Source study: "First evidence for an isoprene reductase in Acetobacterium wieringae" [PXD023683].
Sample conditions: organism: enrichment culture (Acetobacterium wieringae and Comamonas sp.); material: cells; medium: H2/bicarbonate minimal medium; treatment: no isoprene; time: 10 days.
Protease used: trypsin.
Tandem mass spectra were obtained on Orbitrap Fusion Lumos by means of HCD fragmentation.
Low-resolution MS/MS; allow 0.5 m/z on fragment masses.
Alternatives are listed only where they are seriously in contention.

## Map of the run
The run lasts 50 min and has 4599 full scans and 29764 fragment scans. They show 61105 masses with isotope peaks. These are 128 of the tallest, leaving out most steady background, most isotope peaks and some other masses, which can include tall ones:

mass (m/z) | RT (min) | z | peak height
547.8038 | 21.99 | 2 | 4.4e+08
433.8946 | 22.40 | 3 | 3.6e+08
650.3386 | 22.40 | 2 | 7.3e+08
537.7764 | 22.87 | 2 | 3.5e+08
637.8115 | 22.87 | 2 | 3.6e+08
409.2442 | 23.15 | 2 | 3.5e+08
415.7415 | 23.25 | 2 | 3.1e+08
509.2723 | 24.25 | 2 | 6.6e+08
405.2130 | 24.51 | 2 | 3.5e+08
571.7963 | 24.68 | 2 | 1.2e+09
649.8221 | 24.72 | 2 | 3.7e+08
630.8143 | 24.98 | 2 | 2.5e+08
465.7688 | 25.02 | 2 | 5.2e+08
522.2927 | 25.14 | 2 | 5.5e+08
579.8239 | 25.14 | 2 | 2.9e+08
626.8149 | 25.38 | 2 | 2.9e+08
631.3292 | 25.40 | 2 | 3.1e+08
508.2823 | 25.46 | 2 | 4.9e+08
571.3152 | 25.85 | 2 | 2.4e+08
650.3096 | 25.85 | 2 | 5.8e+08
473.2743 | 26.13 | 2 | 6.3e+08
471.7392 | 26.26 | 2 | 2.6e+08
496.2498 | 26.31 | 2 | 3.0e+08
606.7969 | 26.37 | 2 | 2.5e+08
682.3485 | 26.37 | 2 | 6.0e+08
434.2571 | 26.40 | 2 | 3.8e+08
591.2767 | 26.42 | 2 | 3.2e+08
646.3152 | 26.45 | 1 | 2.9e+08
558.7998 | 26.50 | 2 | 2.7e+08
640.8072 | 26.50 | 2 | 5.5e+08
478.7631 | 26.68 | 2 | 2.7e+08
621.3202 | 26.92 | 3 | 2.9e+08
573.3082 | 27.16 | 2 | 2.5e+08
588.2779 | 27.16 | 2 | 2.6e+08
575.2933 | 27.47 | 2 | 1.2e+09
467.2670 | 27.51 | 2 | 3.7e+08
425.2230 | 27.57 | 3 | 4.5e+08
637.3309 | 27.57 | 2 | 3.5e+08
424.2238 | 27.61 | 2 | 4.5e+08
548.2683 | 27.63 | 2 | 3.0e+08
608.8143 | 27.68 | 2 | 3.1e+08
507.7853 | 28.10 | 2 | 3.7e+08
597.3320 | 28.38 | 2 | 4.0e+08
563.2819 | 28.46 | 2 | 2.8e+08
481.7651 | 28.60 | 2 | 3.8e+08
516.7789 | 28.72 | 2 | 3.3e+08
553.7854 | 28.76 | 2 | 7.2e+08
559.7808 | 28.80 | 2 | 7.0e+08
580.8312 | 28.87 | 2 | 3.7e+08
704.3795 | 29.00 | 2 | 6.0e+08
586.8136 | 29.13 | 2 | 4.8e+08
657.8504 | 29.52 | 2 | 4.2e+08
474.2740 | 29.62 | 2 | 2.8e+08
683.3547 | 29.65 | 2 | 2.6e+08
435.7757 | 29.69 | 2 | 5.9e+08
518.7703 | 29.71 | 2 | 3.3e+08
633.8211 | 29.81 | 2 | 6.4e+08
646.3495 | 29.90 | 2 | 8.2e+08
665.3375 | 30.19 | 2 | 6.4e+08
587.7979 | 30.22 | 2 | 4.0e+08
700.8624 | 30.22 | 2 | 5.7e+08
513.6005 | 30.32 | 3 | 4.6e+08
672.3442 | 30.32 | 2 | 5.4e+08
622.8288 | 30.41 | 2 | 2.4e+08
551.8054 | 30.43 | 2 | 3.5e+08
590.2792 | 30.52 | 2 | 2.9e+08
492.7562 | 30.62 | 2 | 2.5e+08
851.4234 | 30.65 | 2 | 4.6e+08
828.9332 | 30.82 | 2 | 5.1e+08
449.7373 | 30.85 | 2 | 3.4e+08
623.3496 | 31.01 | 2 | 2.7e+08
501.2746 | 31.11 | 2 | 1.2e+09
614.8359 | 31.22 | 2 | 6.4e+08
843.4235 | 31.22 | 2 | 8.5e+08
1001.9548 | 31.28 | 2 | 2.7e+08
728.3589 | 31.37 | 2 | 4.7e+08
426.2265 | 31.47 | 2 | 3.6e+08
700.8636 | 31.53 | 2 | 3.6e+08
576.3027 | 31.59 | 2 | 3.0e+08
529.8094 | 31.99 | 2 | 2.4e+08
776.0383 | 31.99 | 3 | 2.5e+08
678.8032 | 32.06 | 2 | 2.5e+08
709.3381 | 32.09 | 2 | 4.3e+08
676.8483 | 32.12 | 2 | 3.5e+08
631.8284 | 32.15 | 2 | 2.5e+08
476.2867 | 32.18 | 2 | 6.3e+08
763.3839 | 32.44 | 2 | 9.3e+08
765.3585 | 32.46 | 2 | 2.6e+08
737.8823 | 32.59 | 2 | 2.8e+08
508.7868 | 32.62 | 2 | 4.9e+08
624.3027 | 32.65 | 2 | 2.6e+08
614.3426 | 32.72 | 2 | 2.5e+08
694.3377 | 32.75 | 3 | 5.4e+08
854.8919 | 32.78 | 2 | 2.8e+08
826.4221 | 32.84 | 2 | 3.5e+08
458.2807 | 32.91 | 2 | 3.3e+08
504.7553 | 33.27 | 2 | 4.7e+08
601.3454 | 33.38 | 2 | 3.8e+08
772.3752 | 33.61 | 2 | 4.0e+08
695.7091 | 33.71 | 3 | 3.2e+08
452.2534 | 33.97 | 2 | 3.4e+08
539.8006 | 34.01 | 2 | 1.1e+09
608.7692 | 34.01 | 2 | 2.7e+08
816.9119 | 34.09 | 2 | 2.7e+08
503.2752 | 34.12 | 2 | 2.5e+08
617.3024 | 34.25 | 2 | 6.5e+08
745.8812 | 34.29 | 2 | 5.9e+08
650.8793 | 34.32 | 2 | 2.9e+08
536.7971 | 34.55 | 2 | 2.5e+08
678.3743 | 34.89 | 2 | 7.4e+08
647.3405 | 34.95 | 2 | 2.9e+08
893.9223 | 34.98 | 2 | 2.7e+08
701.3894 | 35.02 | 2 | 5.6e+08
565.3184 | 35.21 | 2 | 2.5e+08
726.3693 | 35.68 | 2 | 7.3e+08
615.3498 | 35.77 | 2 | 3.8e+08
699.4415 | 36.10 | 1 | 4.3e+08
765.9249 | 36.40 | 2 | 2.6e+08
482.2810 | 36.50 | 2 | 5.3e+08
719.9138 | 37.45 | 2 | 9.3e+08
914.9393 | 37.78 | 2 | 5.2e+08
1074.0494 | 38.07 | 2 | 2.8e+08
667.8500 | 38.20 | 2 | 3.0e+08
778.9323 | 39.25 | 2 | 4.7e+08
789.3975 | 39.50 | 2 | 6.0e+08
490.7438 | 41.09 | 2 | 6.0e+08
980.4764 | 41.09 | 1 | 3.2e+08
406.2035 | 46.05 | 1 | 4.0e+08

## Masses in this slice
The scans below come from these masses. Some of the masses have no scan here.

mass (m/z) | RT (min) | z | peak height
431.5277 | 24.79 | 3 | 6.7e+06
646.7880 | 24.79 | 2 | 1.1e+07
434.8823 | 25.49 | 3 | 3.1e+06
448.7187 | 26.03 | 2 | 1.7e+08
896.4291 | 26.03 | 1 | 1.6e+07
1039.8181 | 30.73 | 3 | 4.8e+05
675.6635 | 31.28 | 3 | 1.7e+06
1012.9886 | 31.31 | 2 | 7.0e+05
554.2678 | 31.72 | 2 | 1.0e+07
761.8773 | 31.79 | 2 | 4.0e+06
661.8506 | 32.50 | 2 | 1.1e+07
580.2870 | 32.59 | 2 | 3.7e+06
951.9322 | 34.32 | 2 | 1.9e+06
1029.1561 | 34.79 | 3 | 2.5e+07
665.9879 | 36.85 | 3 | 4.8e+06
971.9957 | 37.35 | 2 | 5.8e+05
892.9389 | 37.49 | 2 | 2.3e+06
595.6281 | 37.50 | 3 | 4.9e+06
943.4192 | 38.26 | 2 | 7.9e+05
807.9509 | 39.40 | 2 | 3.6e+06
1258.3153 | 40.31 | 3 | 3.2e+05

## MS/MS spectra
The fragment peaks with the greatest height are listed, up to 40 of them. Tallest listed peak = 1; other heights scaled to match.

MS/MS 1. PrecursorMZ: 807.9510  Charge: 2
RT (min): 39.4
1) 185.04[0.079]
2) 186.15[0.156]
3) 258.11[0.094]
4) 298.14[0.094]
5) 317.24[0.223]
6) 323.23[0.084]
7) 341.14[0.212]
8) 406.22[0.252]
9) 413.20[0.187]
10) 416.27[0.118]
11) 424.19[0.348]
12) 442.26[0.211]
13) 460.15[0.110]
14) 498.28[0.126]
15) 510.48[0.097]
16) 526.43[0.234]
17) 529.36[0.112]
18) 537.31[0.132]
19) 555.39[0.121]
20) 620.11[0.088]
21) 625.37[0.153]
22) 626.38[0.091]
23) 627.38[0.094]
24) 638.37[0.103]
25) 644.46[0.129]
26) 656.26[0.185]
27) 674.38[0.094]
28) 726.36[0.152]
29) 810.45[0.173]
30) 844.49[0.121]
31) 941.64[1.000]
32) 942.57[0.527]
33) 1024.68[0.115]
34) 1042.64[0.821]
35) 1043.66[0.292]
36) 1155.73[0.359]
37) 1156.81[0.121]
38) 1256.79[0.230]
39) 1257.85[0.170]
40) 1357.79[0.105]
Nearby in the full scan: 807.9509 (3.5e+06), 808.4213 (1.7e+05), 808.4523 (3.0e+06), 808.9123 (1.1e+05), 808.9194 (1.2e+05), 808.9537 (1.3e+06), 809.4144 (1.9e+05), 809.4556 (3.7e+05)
Matched peaks: 317.24: y3 +GKI | 416.27: y4 +V | 529.36: y5 +L | 644.46: y6 +D | 844.49: y8 +SL | 941.64: y9 +P | 1042.64: y10 +T | 1155.73: y11 +L | 1256.79: y12 +T | 1357.79: y13 +T | 258.11: b3 +EGA | 460.15: b5 +TT | 674.38: b7 +LT | 627.38: y6-NH3 | 1024.68: y10-H2O | 620.11: y12-H2O 2+ | 341.14: b4-H2O | 442.26: b5-H2O | 555.39: b6-H2O | 656.26: b7-H2O | 942.57: y9 isotope | 1043.66: y10 isotope | 1156.81: y11 isotope | 1257.85: y12 isotope
Top candidate: EGATTLTPSLDLVGKI - confident

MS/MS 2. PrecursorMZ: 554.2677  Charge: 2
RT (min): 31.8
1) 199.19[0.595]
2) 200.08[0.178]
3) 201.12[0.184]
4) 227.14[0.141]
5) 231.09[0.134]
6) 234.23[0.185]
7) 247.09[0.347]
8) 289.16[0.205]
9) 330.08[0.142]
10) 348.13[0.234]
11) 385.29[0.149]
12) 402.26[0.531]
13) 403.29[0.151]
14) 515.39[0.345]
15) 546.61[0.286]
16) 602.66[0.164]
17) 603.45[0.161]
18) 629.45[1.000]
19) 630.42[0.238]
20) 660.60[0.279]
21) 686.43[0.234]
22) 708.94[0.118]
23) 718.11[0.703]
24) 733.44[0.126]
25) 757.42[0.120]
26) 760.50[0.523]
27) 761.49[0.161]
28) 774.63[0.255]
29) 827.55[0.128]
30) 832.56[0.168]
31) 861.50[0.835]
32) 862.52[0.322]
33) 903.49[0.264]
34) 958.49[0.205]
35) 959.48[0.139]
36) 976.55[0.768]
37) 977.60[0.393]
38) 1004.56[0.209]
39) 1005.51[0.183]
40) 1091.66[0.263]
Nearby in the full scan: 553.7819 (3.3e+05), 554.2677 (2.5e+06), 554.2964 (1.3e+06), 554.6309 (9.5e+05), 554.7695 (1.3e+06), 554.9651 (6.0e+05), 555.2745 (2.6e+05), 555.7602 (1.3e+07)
Matched peaks: 289.16: y2 +NR | 402.26: y3 +I | 515.39: y4 +L | 629.45: y5 +N | 760.50: y6 +M | 861.50: y7 +T | 976.55: y8 +D | 247.09: b2 +MD | 348.13: b3 +T | 385.29: y3-NH3 | 958.49: y8-H2O | 330.08: b3-H2O | 403.29: y3 isotope | 630.42: y5 isotope | 761.49: y6 isotope | 862.52: y7 isotope | 977.60: y8 isotope
Top candidate: MDTMNLINR - confident

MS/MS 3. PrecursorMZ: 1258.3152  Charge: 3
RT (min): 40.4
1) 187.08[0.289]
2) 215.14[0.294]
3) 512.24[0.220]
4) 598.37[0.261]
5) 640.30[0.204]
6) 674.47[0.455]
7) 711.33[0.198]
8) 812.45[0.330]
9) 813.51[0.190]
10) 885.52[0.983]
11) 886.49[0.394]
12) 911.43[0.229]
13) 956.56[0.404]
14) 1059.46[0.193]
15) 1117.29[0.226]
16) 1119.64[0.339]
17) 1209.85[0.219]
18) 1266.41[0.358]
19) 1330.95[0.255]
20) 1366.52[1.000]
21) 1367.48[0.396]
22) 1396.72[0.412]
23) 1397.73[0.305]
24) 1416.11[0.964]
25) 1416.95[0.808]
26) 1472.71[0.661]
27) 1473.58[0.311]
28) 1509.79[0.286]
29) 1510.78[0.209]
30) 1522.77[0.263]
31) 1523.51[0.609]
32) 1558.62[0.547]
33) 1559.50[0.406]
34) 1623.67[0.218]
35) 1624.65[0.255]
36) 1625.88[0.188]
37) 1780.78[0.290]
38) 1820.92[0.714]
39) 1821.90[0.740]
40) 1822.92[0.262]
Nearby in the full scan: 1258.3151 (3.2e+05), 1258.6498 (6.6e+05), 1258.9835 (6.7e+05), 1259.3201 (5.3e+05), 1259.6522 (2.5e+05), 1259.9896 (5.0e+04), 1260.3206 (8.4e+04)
Matched peaks: 674.47: y6 | 885.52: y8 +PN | 956.56: y9 +A | 1119.64: y10 +Y | 1396.72: y13 +GGY | 1509.79: y14 +I | 1624.65: y15 +D | 1820.92: y17 +PV | 1117.29: y21 2+ | 1209.85: y23 2+ +NA | 1266.41: y24 2+ +L | 1330.95: y25 2+ +E | 1366.52: y26 2+ +A | 1416.11: y27 2+ +V | 1472.71: y28 2+ +I | 1558.62: y30 2+ +AT | 215.14: b2 +TL | 512.24: b5-NH3 | 640.30: b6-H2O | 711.33: b7-H2O | 812.45: b8-H2O | 187.08: a2 | 911.43: y26 3+ or y17 2+ | 1522.77: b15-H2O or y29 2+ | 813.51: b8-H2O isotope | 886.49: y8 isotope | 1397.73: y13 isotope | 1510.78: y14 isotope | 1821.90: y17 isotope
Top candidate: TLAENEATIVAELNAVQGKPVDIGGYYAPNPELTSK - confident

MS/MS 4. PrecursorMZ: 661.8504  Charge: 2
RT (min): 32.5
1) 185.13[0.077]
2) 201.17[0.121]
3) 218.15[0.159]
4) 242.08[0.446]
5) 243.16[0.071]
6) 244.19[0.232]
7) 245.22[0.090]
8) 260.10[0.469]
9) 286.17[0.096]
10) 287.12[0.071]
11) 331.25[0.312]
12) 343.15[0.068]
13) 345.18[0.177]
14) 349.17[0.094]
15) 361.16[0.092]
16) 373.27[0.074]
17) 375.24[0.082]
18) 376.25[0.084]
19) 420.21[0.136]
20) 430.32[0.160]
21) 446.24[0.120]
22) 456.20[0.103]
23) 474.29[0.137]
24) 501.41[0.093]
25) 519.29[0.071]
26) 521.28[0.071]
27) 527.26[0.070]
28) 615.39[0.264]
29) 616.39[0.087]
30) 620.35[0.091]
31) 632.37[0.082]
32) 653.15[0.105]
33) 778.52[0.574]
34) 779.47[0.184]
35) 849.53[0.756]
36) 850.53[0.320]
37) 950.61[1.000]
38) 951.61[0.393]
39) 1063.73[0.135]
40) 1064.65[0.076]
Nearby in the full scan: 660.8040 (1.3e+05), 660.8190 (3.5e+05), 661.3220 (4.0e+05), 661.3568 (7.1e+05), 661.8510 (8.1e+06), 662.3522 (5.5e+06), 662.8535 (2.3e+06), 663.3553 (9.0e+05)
Matched peaks: 218.15: y2 +AK | 331.25: y3 +L | 430.32: y4 +V | 501.41: y5 +A | 615.39: y6 +N | 778.52: y7 +Y | 849.53: y8 +A | 950.61: y9 +T | 1063.73: y10 +L | 260.10: b3 +GSD | 373.27: b4 +L | 474.29: b5 +T | 201.17: y2-NH3 | 242.08: b3-H2O | 456.20: b5-H2O | 527.26: b6-H2O | 345.18: a4 | 446.24: a5 | 653.15: precursor-H2O 2+ | 616.39: y6 isotope | 779.47: y7 isotope | 850.53: y8 isotope | 951.61: y9 isotope | 1064.65: y10 isotope
Top candidate: GSDLTAYNAVLAK - confident

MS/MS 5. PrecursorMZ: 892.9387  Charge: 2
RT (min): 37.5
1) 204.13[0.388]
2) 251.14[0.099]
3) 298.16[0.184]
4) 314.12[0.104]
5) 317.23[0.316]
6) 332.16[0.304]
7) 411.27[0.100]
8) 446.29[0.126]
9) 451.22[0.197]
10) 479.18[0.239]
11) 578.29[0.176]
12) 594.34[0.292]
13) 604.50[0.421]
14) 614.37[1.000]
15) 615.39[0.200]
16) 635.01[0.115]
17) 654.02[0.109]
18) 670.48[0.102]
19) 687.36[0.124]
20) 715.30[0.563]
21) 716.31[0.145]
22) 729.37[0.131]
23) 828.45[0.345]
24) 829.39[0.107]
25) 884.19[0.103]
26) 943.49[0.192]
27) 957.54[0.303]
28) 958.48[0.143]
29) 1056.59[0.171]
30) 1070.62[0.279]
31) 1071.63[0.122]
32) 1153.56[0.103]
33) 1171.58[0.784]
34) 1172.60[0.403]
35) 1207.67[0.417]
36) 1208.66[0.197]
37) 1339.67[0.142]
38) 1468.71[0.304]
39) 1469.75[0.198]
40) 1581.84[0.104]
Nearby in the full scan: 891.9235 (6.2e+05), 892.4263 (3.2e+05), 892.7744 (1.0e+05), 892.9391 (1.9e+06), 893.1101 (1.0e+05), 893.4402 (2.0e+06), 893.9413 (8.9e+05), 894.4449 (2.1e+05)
Matched peaks: 204.13: y2 +GK | 317.23: y3 +I | 446.29: y4 +E | 614.37: y6 +PA | 729.37: y7 +D | 957.54: y9 +DI | 1070.62: y10 +I | 1207.67: y11 +H | 604.50: y11 2+ | 654.02: y12 2+ +V | 332.16: b3 +DTD | 479.18: b4 +F | 578.29: b5 +V | 715.30: b6 +H | 828.45: b7 +I | 943.49: b8 +D | 1056.59: b9 +I | 1171.58: b10 +D | 635.01: b11 2+ +P | 1339.67: b12 +A | 670.48: b12 2+ | 1468.71: b13 +E | 1581.84: b14 +I | 314.12: b3-H2O | 1153.56: b10-H2O | 451.22: a4 | 687.36: a6 | 884.19: precursor-H2O 2+ | 615.39: y6 isotope | 716.31: b6 isotope | 829.39: b7 isotope | 958.48: y9 isotope | 1071.63: y10 isotope | 1172.60: b10 isotope | 1208.66: y11 isotope | 1469.75: b13 isotope
Top candidate: DTDFVHIDIDPAEIGK - confident

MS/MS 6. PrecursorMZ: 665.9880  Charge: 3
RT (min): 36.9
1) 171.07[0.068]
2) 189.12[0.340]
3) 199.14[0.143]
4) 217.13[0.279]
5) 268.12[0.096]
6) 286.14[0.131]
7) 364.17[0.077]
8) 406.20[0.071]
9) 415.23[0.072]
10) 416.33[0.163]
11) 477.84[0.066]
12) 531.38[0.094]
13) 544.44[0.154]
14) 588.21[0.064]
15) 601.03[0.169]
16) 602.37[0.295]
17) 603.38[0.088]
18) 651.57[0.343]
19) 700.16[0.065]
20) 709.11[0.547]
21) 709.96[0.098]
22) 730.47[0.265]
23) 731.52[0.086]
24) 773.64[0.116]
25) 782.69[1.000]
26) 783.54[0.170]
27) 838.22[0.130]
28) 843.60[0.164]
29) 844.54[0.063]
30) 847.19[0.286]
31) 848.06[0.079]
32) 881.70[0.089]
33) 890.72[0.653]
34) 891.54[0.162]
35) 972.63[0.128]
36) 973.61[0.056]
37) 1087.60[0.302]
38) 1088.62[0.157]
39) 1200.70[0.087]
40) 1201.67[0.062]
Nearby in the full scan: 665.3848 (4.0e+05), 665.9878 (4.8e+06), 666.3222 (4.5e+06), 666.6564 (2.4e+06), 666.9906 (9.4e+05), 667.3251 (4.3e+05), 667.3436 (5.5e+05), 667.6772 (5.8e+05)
Matched peaks: 416.33: y4 | 531.38: y5 +D | 602.37: y6 +A | 730.47: y7 +K | 843.60: y8 +L | 972.63: y9 +E | 1087.60: y10 +D | 544.44: y10 2+ | 1200.70: y11 +L | 601.03: y11 2+ | 651.57: y12 2+ +T | 709.11: y13 2+ +D | 782.69: y14 2+ +F | 847.19: y15 2+ +E | 890.72: y16 2+ +S | 217.13: b2 +DT | 477.84: y9-H2O 2+ | 700.16: y13-H2O 2+ | 773.64: y14-H2O 2+ | 838.22: y15-H2O 2+ | 881.70: y16-H2O 2+ | 199.14: b2-H2O | 286.14: b3-H2O | 415.23: b4-H2O | 189.12: a2 | 603.38: y6 isotope | 731.52: y7 isotope | 844.54: y8 isotope | 973.61: y9 isotope | 1088.62: y10 isotope | 1201.67: y11 isotope
Top candidate: DTSEFDTLDELKADVAAR - confident

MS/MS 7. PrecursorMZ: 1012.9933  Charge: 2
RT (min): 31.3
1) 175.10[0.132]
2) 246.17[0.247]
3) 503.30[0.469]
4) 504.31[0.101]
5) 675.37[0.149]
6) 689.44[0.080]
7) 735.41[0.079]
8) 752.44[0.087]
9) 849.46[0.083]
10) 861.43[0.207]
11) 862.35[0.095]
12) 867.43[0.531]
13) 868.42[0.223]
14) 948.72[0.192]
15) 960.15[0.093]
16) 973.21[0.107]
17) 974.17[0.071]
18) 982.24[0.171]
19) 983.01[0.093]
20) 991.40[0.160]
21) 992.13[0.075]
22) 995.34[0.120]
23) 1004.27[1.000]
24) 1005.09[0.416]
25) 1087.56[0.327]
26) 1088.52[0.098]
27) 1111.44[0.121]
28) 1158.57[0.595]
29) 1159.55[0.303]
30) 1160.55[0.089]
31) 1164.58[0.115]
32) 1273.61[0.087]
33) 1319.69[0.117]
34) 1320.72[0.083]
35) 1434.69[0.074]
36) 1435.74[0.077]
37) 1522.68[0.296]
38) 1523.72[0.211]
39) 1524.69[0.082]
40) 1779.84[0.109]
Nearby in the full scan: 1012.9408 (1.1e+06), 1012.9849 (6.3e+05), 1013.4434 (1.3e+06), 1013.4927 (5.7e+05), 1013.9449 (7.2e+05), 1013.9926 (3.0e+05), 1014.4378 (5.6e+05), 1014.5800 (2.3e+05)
Matched peaks: 175.10: y1 +R | 1319.69: y12 | 1434.69: y13 +D | 867.43: y16 2+ +EGL | 861.43: b16 2+ | 1273.61: b12-NH3 | 689.44: b6-NH3 or b13 2+ | 1004.27: precursor-H2O 2+ | 1320.72: y12 isotope | 1435.74: y13 isotope
Top candidate: KYEGLDGTELAISESQER - probable

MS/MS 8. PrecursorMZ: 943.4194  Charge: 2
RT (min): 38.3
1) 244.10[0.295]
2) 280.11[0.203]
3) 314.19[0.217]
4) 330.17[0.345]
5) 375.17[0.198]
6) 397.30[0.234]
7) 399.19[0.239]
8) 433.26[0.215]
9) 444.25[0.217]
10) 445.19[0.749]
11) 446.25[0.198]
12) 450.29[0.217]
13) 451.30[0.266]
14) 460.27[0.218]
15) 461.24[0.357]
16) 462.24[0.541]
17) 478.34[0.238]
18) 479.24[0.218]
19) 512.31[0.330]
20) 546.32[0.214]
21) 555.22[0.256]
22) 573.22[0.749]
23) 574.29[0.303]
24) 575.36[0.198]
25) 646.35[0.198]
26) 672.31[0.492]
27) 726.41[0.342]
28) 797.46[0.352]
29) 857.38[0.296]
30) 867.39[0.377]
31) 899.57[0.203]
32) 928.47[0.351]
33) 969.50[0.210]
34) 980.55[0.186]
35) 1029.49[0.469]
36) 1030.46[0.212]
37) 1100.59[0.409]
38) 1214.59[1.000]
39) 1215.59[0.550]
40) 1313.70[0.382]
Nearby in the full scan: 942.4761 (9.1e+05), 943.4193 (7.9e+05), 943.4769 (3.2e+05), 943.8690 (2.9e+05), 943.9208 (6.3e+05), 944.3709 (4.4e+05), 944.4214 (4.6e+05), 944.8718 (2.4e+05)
Matched peaks: 397.30: y3 +SYK | 512.31: y4 +D | 726.41: y6 +TI | 797.46: y7 +A | 928.47: y8 +M | 1029.49: y9 +T | 1100.59: y10 +A | 1214.59: y11 +N | 1313.70: y12 +V | 330.17: b3 +(pyro)-QSM | 445.19: b4 +D | 573.22: b5 +Q | 672.31: b6 +V | 857.38: b8 +NA | 555.22: b5-H2O | 446.25: b4 isotope | 574.29: b5 isotope | 1030.46: y9 isotope | 1215.59: y11 isotope
Top candidate: (pyro)-QSMDQVNATMATIDSYK - confident

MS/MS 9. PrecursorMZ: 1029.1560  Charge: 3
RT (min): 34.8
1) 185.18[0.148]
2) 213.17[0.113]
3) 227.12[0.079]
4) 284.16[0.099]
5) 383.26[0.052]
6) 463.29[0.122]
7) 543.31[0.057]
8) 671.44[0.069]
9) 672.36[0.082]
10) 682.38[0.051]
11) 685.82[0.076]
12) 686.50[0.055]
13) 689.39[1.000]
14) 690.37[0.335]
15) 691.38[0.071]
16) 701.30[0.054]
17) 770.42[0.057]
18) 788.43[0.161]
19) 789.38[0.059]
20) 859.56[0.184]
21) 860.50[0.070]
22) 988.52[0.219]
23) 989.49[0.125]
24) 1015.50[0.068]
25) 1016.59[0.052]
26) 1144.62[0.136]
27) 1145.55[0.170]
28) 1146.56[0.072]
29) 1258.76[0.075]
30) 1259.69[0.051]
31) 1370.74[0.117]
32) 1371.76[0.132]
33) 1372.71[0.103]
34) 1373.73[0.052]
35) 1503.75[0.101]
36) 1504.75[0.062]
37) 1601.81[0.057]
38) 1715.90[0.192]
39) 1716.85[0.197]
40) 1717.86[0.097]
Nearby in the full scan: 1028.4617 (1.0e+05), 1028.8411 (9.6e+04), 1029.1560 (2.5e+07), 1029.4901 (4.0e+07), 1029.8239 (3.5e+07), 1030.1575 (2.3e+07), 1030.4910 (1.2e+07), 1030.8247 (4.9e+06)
Matched peaks: 463.29: y4 | 689.39: y6 +PE | 788.43: y7 +V | 859.56: y8 +A | 988.52: y9 +E | 1144.62: y11 +GV | 1370.74: y13 +PE | 685.82: y13 2+ | 1371.76: y25 2+ | 213.17: b2 +LV | 1015.50: b9 | 1715.90: b15 | 672.36: y6-NH3 | 770.42: y7-H2O | 185.18: a2 | 543.31: a5 | 690.37: y6 isotope | 789.38: y7 isotope | 989.49: y9 isotope | 1016.59: b9 isotope | 1716.85: b15 isotope
Top candidate: LVMNLGYSHPVEMEDPEGVEAVPETNTK - probable

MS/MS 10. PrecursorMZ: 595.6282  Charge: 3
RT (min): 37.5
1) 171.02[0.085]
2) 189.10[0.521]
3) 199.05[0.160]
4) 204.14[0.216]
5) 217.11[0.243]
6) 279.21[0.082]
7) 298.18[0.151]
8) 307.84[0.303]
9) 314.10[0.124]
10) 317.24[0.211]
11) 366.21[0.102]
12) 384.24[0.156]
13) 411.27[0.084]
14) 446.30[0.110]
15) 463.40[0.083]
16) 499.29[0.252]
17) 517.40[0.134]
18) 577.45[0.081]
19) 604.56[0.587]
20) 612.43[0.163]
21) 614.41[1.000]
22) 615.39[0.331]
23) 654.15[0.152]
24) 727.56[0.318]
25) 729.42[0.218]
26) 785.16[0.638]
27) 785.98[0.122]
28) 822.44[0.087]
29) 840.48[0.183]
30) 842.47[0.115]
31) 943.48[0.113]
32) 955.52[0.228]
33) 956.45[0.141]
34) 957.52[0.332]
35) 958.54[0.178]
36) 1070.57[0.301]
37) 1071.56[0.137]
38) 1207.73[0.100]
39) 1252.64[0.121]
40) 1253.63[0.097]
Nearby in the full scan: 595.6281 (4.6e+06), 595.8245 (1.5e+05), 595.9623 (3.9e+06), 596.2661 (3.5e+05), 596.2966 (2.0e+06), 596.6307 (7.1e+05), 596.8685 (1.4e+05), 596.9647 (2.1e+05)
Same neutral mass as scan 5, in a different charge state and at about the same time. The peaks in common include scan 5's y4, y6, y7, y9, y10, y11, y11 2+ and y12 2+.
Matched peaks: 204.14: y2 +GK | 317.24: y3 +I | 446.30: y4 +E | 517.40: y5 +A | 614.41: y6 +P | 307.84: y6 2+ | 729.42: y7 +D | 842.47: y8 +I | 957.52: y9 +D | 1070.57: y10 +I | 1207.73: y11 +H | 604.56: y11 2+ | 654.15: y12 2+ +V | 727.56: y13 2+ +F | 785.16: y14 2+ +D | 217.11: b2 +DT | 943.48: b8 | 499.29: y5-H2O | 199.05: b2-H2O | 314.10: b3-H2O | 463.40: b8-H2O 2+ | 577.45: b10-H2O 2+ | 189.10: a2 | 615.39: y6 isotope | 958.54: y9 isotope | 1071.56: y10 isotope
Top candidate: DTDFVHIDIDPAEIGK - confident

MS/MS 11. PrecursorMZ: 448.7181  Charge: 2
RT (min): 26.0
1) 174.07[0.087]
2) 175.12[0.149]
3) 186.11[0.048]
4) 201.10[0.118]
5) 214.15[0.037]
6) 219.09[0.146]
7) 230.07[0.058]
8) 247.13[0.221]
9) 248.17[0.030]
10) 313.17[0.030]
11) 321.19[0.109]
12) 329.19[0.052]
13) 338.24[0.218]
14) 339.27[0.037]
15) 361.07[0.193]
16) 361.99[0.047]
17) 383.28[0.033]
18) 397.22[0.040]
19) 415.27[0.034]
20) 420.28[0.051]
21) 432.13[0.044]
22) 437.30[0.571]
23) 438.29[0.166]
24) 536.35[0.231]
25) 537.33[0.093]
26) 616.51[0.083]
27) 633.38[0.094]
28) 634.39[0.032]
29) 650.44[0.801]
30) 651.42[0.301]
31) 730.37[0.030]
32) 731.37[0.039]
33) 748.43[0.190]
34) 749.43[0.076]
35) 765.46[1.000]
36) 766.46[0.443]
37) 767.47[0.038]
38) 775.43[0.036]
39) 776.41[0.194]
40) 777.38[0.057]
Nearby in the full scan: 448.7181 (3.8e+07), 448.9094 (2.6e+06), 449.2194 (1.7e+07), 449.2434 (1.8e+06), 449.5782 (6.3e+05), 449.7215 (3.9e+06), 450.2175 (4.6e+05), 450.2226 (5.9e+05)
Matched peaks: 175.12: y1 +R | 338.24: y2 +Y | 437.30: y3 +V | 536.35: y4 +V | 650.44: y5 +N | 765.46: y6 +D | 383.28: y6 2+ | 247.13: b2 +MD | 361.07: b3 +N | 321.19: y2-NH3 | 420.28: y3-NH3 | 633.38: y5-NH3 | 748.43: y6-NH3 | 230.07: b2-NH3 | 219.09: a2 | 361.99: b3 isotope | 438.29: y3 isotope | 537.33: y4 isotope | 634.39: y5-NH3 isotope | 651.42: y5 isotope | 749.43: y6-NH3 isotope | 766.46: y6 isotope
Top candidate: MDNVVYR - confident

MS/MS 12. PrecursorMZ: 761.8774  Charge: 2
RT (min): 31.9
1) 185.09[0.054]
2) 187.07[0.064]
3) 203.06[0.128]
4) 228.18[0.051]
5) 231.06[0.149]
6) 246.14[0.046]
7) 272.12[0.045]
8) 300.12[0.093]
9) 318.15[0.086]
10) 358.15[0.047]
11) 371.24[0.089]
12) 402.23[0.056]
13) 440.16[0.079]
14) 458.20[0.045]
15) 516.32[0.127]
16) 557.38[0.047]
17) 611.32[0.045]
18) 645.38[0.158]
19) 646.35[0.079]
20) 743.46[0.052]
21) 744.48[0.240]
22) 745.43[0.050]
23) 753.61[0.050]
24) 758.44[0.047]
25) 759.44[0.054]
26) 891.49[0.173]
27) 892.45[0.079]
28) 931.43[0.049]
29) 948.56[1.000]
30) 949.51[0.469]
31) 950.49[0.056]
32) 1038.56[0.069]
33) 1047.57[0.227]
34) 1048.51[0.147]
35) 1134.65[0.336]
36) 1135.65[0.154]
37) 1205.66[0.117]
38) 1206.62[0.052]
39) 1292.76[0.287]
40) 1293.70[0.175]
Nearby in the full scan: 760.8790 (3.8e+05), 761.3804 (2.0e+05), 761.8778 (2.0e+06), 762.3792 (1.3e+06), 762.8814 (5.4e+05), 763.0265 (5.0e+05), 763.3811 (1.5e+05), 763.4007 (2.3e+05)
Matched peaks: 402.23: y3 +INR | 516.32: y4 +N | 645.38: y5 +E | 744.48: y6 +V | 891.49: y7 +F | 948.56: y8 +G | 1047.57: y9 +V | 1134.65: y10 +S | 1205.66: y11 +A | 1292.76: y12 +S | 231.06: b2 +TE | 318.15: b3 +S | 272.12: y2-NH3 | 931.43: y8-NH3 | 300.12: b3-H2O | 371.24: b4-H2O | 458.20: b5-H2O | 557.38: b6-H2O | 203.06: a2 | 646.35: y5 isotope | 745.43: y6 isotope | 892.45: y7 isotope | 949.51: y8 isotope | 1048.51: y9 isotope | 1135.65: y10 isotope | 1293.70: y12 isotope
Top candidate: TESASVGFVENINR - confident

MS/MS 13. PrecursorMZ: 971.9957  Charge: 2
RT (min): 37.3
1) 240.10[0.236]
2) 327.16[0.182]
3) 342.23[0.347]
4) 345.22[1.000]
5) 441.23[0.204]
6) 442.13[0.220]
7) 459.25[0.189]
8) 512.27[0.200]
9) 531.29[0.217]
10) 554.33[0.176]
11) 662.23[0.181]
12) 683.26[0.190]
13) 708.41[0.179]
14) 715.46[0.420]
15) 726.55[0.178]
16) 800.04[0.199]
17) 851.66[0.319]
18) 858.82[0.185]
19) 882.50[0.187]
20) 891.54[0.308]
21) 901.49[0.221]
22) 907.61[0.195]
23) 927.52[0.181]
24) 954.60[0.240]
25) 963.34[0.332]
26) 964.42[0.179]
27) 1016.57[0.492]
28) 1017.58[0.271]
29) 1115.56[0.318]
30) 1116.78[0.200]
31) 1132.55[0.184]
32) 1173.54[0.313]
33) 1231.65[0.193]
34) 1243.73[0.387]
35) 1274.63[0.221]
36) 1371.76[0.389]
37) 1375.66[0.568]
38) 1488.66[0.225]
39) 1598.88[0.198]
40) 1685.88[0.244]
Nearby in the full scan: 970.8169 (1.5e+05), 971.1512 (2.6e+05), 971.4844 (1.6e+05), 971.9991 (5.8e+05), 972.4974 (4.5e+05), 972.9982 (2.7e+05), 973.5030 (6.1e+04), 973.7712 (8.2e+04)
Matched peaks: 531.29: y5 | 715.46: y7 +AI | 1016.57: y9 +WD | 1115.56: y10 +V | 1243.73: y11 +Q | 1371.76: y12 +Q | 1598.88: y14 +NI | 1685.88: y15 +S | 907.61: y16 2+ +K | 459.25: b4 | 927.52: b8 | 240.10: b2-H2O | 327.16: b3-H2O | 441.23: b4-H2O | 554.33: b5-H2O | 683.26: b6-NH3 | 345.22: y3 or b3 | 442.13: b4-NH3 or y4-H2O | 800.04: y14 2+ or b14 2+ | 963.34: precursor-H2O 2+ | 1017.58: y9 isotope
Top candidate: EKSNIQQVWDAIADPTK - confident

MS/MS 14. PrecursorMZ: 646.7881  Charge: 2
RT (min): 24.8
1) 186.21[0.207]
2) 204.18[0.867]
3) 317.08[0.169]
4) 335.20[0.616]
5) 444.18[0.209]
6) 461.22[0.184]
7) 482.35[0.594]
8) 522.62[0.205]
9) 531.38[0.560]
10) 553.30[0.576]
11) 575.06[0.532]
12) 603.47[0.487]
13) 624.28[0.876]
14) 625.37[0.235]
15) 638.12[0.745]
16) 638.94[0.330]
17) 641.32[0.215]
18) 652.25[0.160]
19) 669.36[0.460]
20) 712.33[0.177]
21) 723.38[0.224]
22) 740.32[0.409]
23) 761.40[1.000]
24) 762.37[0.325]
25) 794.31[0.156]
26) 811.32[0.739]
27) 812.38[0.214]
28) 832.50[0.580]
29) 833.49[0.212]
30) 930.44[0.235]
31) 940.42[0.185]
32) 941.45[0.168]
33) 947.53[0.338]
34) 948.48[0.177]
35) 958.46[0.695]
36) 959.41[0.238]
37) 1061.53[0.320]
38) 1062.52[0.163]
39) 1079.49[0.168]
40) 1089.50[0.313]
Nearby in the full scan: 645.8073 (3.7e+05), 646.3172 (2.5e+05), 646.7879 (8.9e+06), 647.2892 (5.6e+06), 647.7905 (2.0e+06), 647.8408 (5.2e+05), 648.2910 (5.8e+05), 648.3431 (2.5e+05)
Matched peaks: 335.20: y3 +MGK | 482.35: y4 +F | 553.30: y5 +A | 624.28: y6 +A | 761.40: y7 +H | 832.50: y8 +A | 947.53: y9 +D | 1061.53: y10 +N | 531.38: y10 2+ | 575.06: y11 2+ +S | 603.47: y12 2+ +G | 461.22: b5 | 669.36: b7 +AH | 740.32: b8 +A | 811.32: b9 +A | 958.46: b10 +F | 1089.50: b11 +M | 186.21: y2-H2O | 444.18: b5-NH3 | 652.25: b7-NH3 | 723.38: b8-NH3 | 794.31: b9-NH3 | 940.42: b10-H2O | 641.32: a7 | 712.33: a8 | 204.18: y2 or a3 | 930.44: y9-NH3 or a10 | 638.12: precursor-H2O 2+ | 625.37: y6 isotope | 762.37: y7 isotope | 812.38: b9 isotope | 833.49: y8 isotope | 948.48: y9 isotope | 959.41: b10 isotope | 1062.52: y10 isotope
Top candidate: SGSNDAHAAFMGK - confident

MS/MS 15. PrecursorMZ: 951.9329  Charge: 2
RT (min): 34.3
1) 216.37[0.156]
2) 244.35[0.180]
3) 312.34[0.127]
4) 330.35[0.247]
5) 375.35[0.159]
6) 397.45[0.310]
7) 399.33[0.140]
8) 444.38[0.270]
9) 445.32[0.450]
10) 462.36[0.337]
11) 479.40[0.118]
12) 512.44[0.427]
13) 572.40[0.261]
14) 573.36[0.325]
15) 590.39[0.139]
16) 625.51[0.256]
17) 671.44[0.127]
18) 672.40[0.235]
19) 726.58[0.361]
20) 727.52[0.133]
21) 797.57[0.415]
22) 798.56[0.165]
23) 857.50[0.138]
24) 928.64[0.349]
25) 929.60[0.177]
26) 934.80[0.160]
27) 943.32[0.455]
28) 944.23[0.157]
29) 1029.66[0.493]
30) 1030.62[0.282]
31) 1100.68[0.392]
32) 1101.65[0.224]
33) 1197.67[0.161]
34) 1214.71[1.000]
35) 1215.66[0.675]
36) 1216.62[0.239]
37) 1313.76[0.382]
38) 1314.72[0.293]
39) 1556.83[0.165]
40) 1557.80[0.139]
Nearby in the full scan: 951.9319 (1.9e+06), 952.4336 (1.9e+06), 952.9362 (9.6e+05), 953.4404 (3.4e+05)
Compared with scan 8, the neutral mass is about 17.03 Da heavier. The peaks in common include scan 8's y4, y6, y7, y8, y9, y10, y11 and y12. Moved by the same mass: scan 8's b4 to 462.36, b5 to 590.39.
Matched peaks: 397.45: y3 +SYK | 512.44: y4 +D | 625.51: y5 +I | 726.58: y6 +T | 797.57: y7 +A | 928.64: y8 +M | 1029.66: y9 +T | 1100.68: y10 +A | 1214.71: y11 +N | 1313.76: y12 +V | 1556.83: y14 +DQ | 216.37: b2 +QS | 462.36: b4 +MD | 590.39: b5 +Q | 1197.67: y11-NH3 | 330.35: b3-NH3 | 444.38: b4-H2O | 445.32: b4-NH3 | 572.40: b5-H2O | 573.36: b5-NH3 | 671.44: b6-H2O | 672.40: b6-NH3 | 857.50: b8-NH3 | 943.32: precursor-H2O 2+ | 727.52: y6 isotope | 798.56: y7 isotope | 929.60: y8 isotope | 1030.62: y9 isotope | 1101.65: y10 isotope | 1215.66: y11 isotope | 1314.72: y12 isotope | 1557.80: y14 isotope
Top candidate: QSMDQVNATMATIDSYK - confident

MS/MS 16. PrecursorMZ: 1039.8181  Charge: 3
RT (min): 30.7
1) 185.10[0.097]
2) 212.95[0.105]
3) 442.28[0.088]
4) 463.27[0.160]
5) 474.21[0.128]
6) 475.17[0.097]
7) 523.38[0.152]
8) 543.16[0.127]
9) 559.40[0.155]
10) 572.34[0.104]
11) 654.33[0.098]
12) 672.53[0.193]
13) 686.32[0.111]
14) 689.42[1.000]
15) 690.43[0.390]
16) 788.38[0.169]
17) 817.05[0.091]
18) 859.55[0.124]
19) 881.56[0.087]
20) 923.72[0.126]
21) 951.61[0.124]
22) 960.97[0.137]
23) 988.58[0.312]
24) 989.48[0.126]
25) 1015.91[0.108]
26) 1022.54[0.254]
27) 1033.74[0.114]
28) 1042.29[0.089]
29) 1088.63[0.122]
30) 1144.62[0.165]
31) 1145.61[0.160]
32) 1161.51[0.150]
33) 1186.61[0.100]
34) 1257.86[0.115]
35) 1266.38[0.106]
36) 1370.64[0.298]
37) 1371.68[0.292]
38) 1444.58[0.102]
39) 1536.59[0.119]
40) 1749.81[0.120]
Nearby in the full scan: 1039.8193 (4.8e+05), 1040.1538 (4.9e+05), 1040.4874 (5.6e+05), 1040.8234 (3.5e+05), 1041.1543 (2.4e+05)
Relative to scan 9, the neutral mass is about 31.99 Da heavier. Shared peaks include scan 9's b2, y4, y6, y7, y8, y9, y11 and y13.
Matched peaks: 463.27: y4 | 689.42: y6 +PE | 788.38: y7 +V | 859.55: y8 +A | 988.58: y9 +E | 1144.62: y11 +GV | 1370.64: y13 +PE | 881.56: y16 2+ +M(ox)ED | 1266.38: y23 2+ | 212.95: b2 +LV | 474.21: b4 +M(ox)N | 817.05: b14 2+ | 1015.91: b18 2+ | 185.10: a2 | 559.40: a5 | 690.43: y6 isotope | 989.48: y9 isotope | 1371.68: y13 isotope
Top candidate: LVM(ox)NLGYSHPVEM(ox)EDPEGVEAVPETNTK - probable

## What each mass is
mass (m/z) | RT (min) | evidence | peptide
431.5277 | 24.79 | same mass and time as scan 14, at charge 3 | SGSNDAHAAFMGK
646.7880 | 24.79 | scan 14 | SGSNDAHAAFMGK
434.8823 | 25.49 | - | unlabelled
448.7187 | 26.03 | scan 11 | MDNVVYR
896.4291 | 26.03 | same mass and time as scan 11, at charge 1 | MDNVVYR
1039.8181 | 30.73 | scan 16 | LVM(ox)NLGYSHPVEM(ox)EDPEGVEAVPETNTK
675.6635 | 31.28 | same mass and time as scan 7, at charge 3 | KYEGLDGTELAISESQER
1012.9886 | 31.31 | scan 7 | KYEGLDGTELAISESQER
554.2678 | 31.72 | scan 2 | MDTMNLINR
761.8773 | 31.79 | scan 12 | TESASVGFVENINR
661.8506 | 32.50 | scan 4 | GSDLTAYNAVLAK
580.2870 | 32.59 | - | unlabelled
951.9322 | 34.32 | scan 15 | QSMDQVNATMATIDSYK
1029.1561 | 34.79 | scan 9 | LVMNLGYSHPVEMEDPEGVEAVPETNTK
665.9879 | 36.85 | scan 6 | DTSEFDTLDELKADVAAR
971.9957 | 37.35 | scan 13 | EKSNIQQVWDAIADPTK
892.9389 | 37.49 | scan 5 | DTDFVHIDIDPAEIGK
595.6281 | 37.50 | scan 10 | DTDFVHIDIDPAEIGK
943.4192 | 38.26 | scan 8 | (pyro)-QSMDQVNATMATIDSYK
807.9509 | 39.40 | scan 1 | EGATTLTPSLDLVGKI
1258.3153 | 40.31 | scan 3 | TLAENEATIVAELNAVQGKPVDIGGYYAPNPELTSK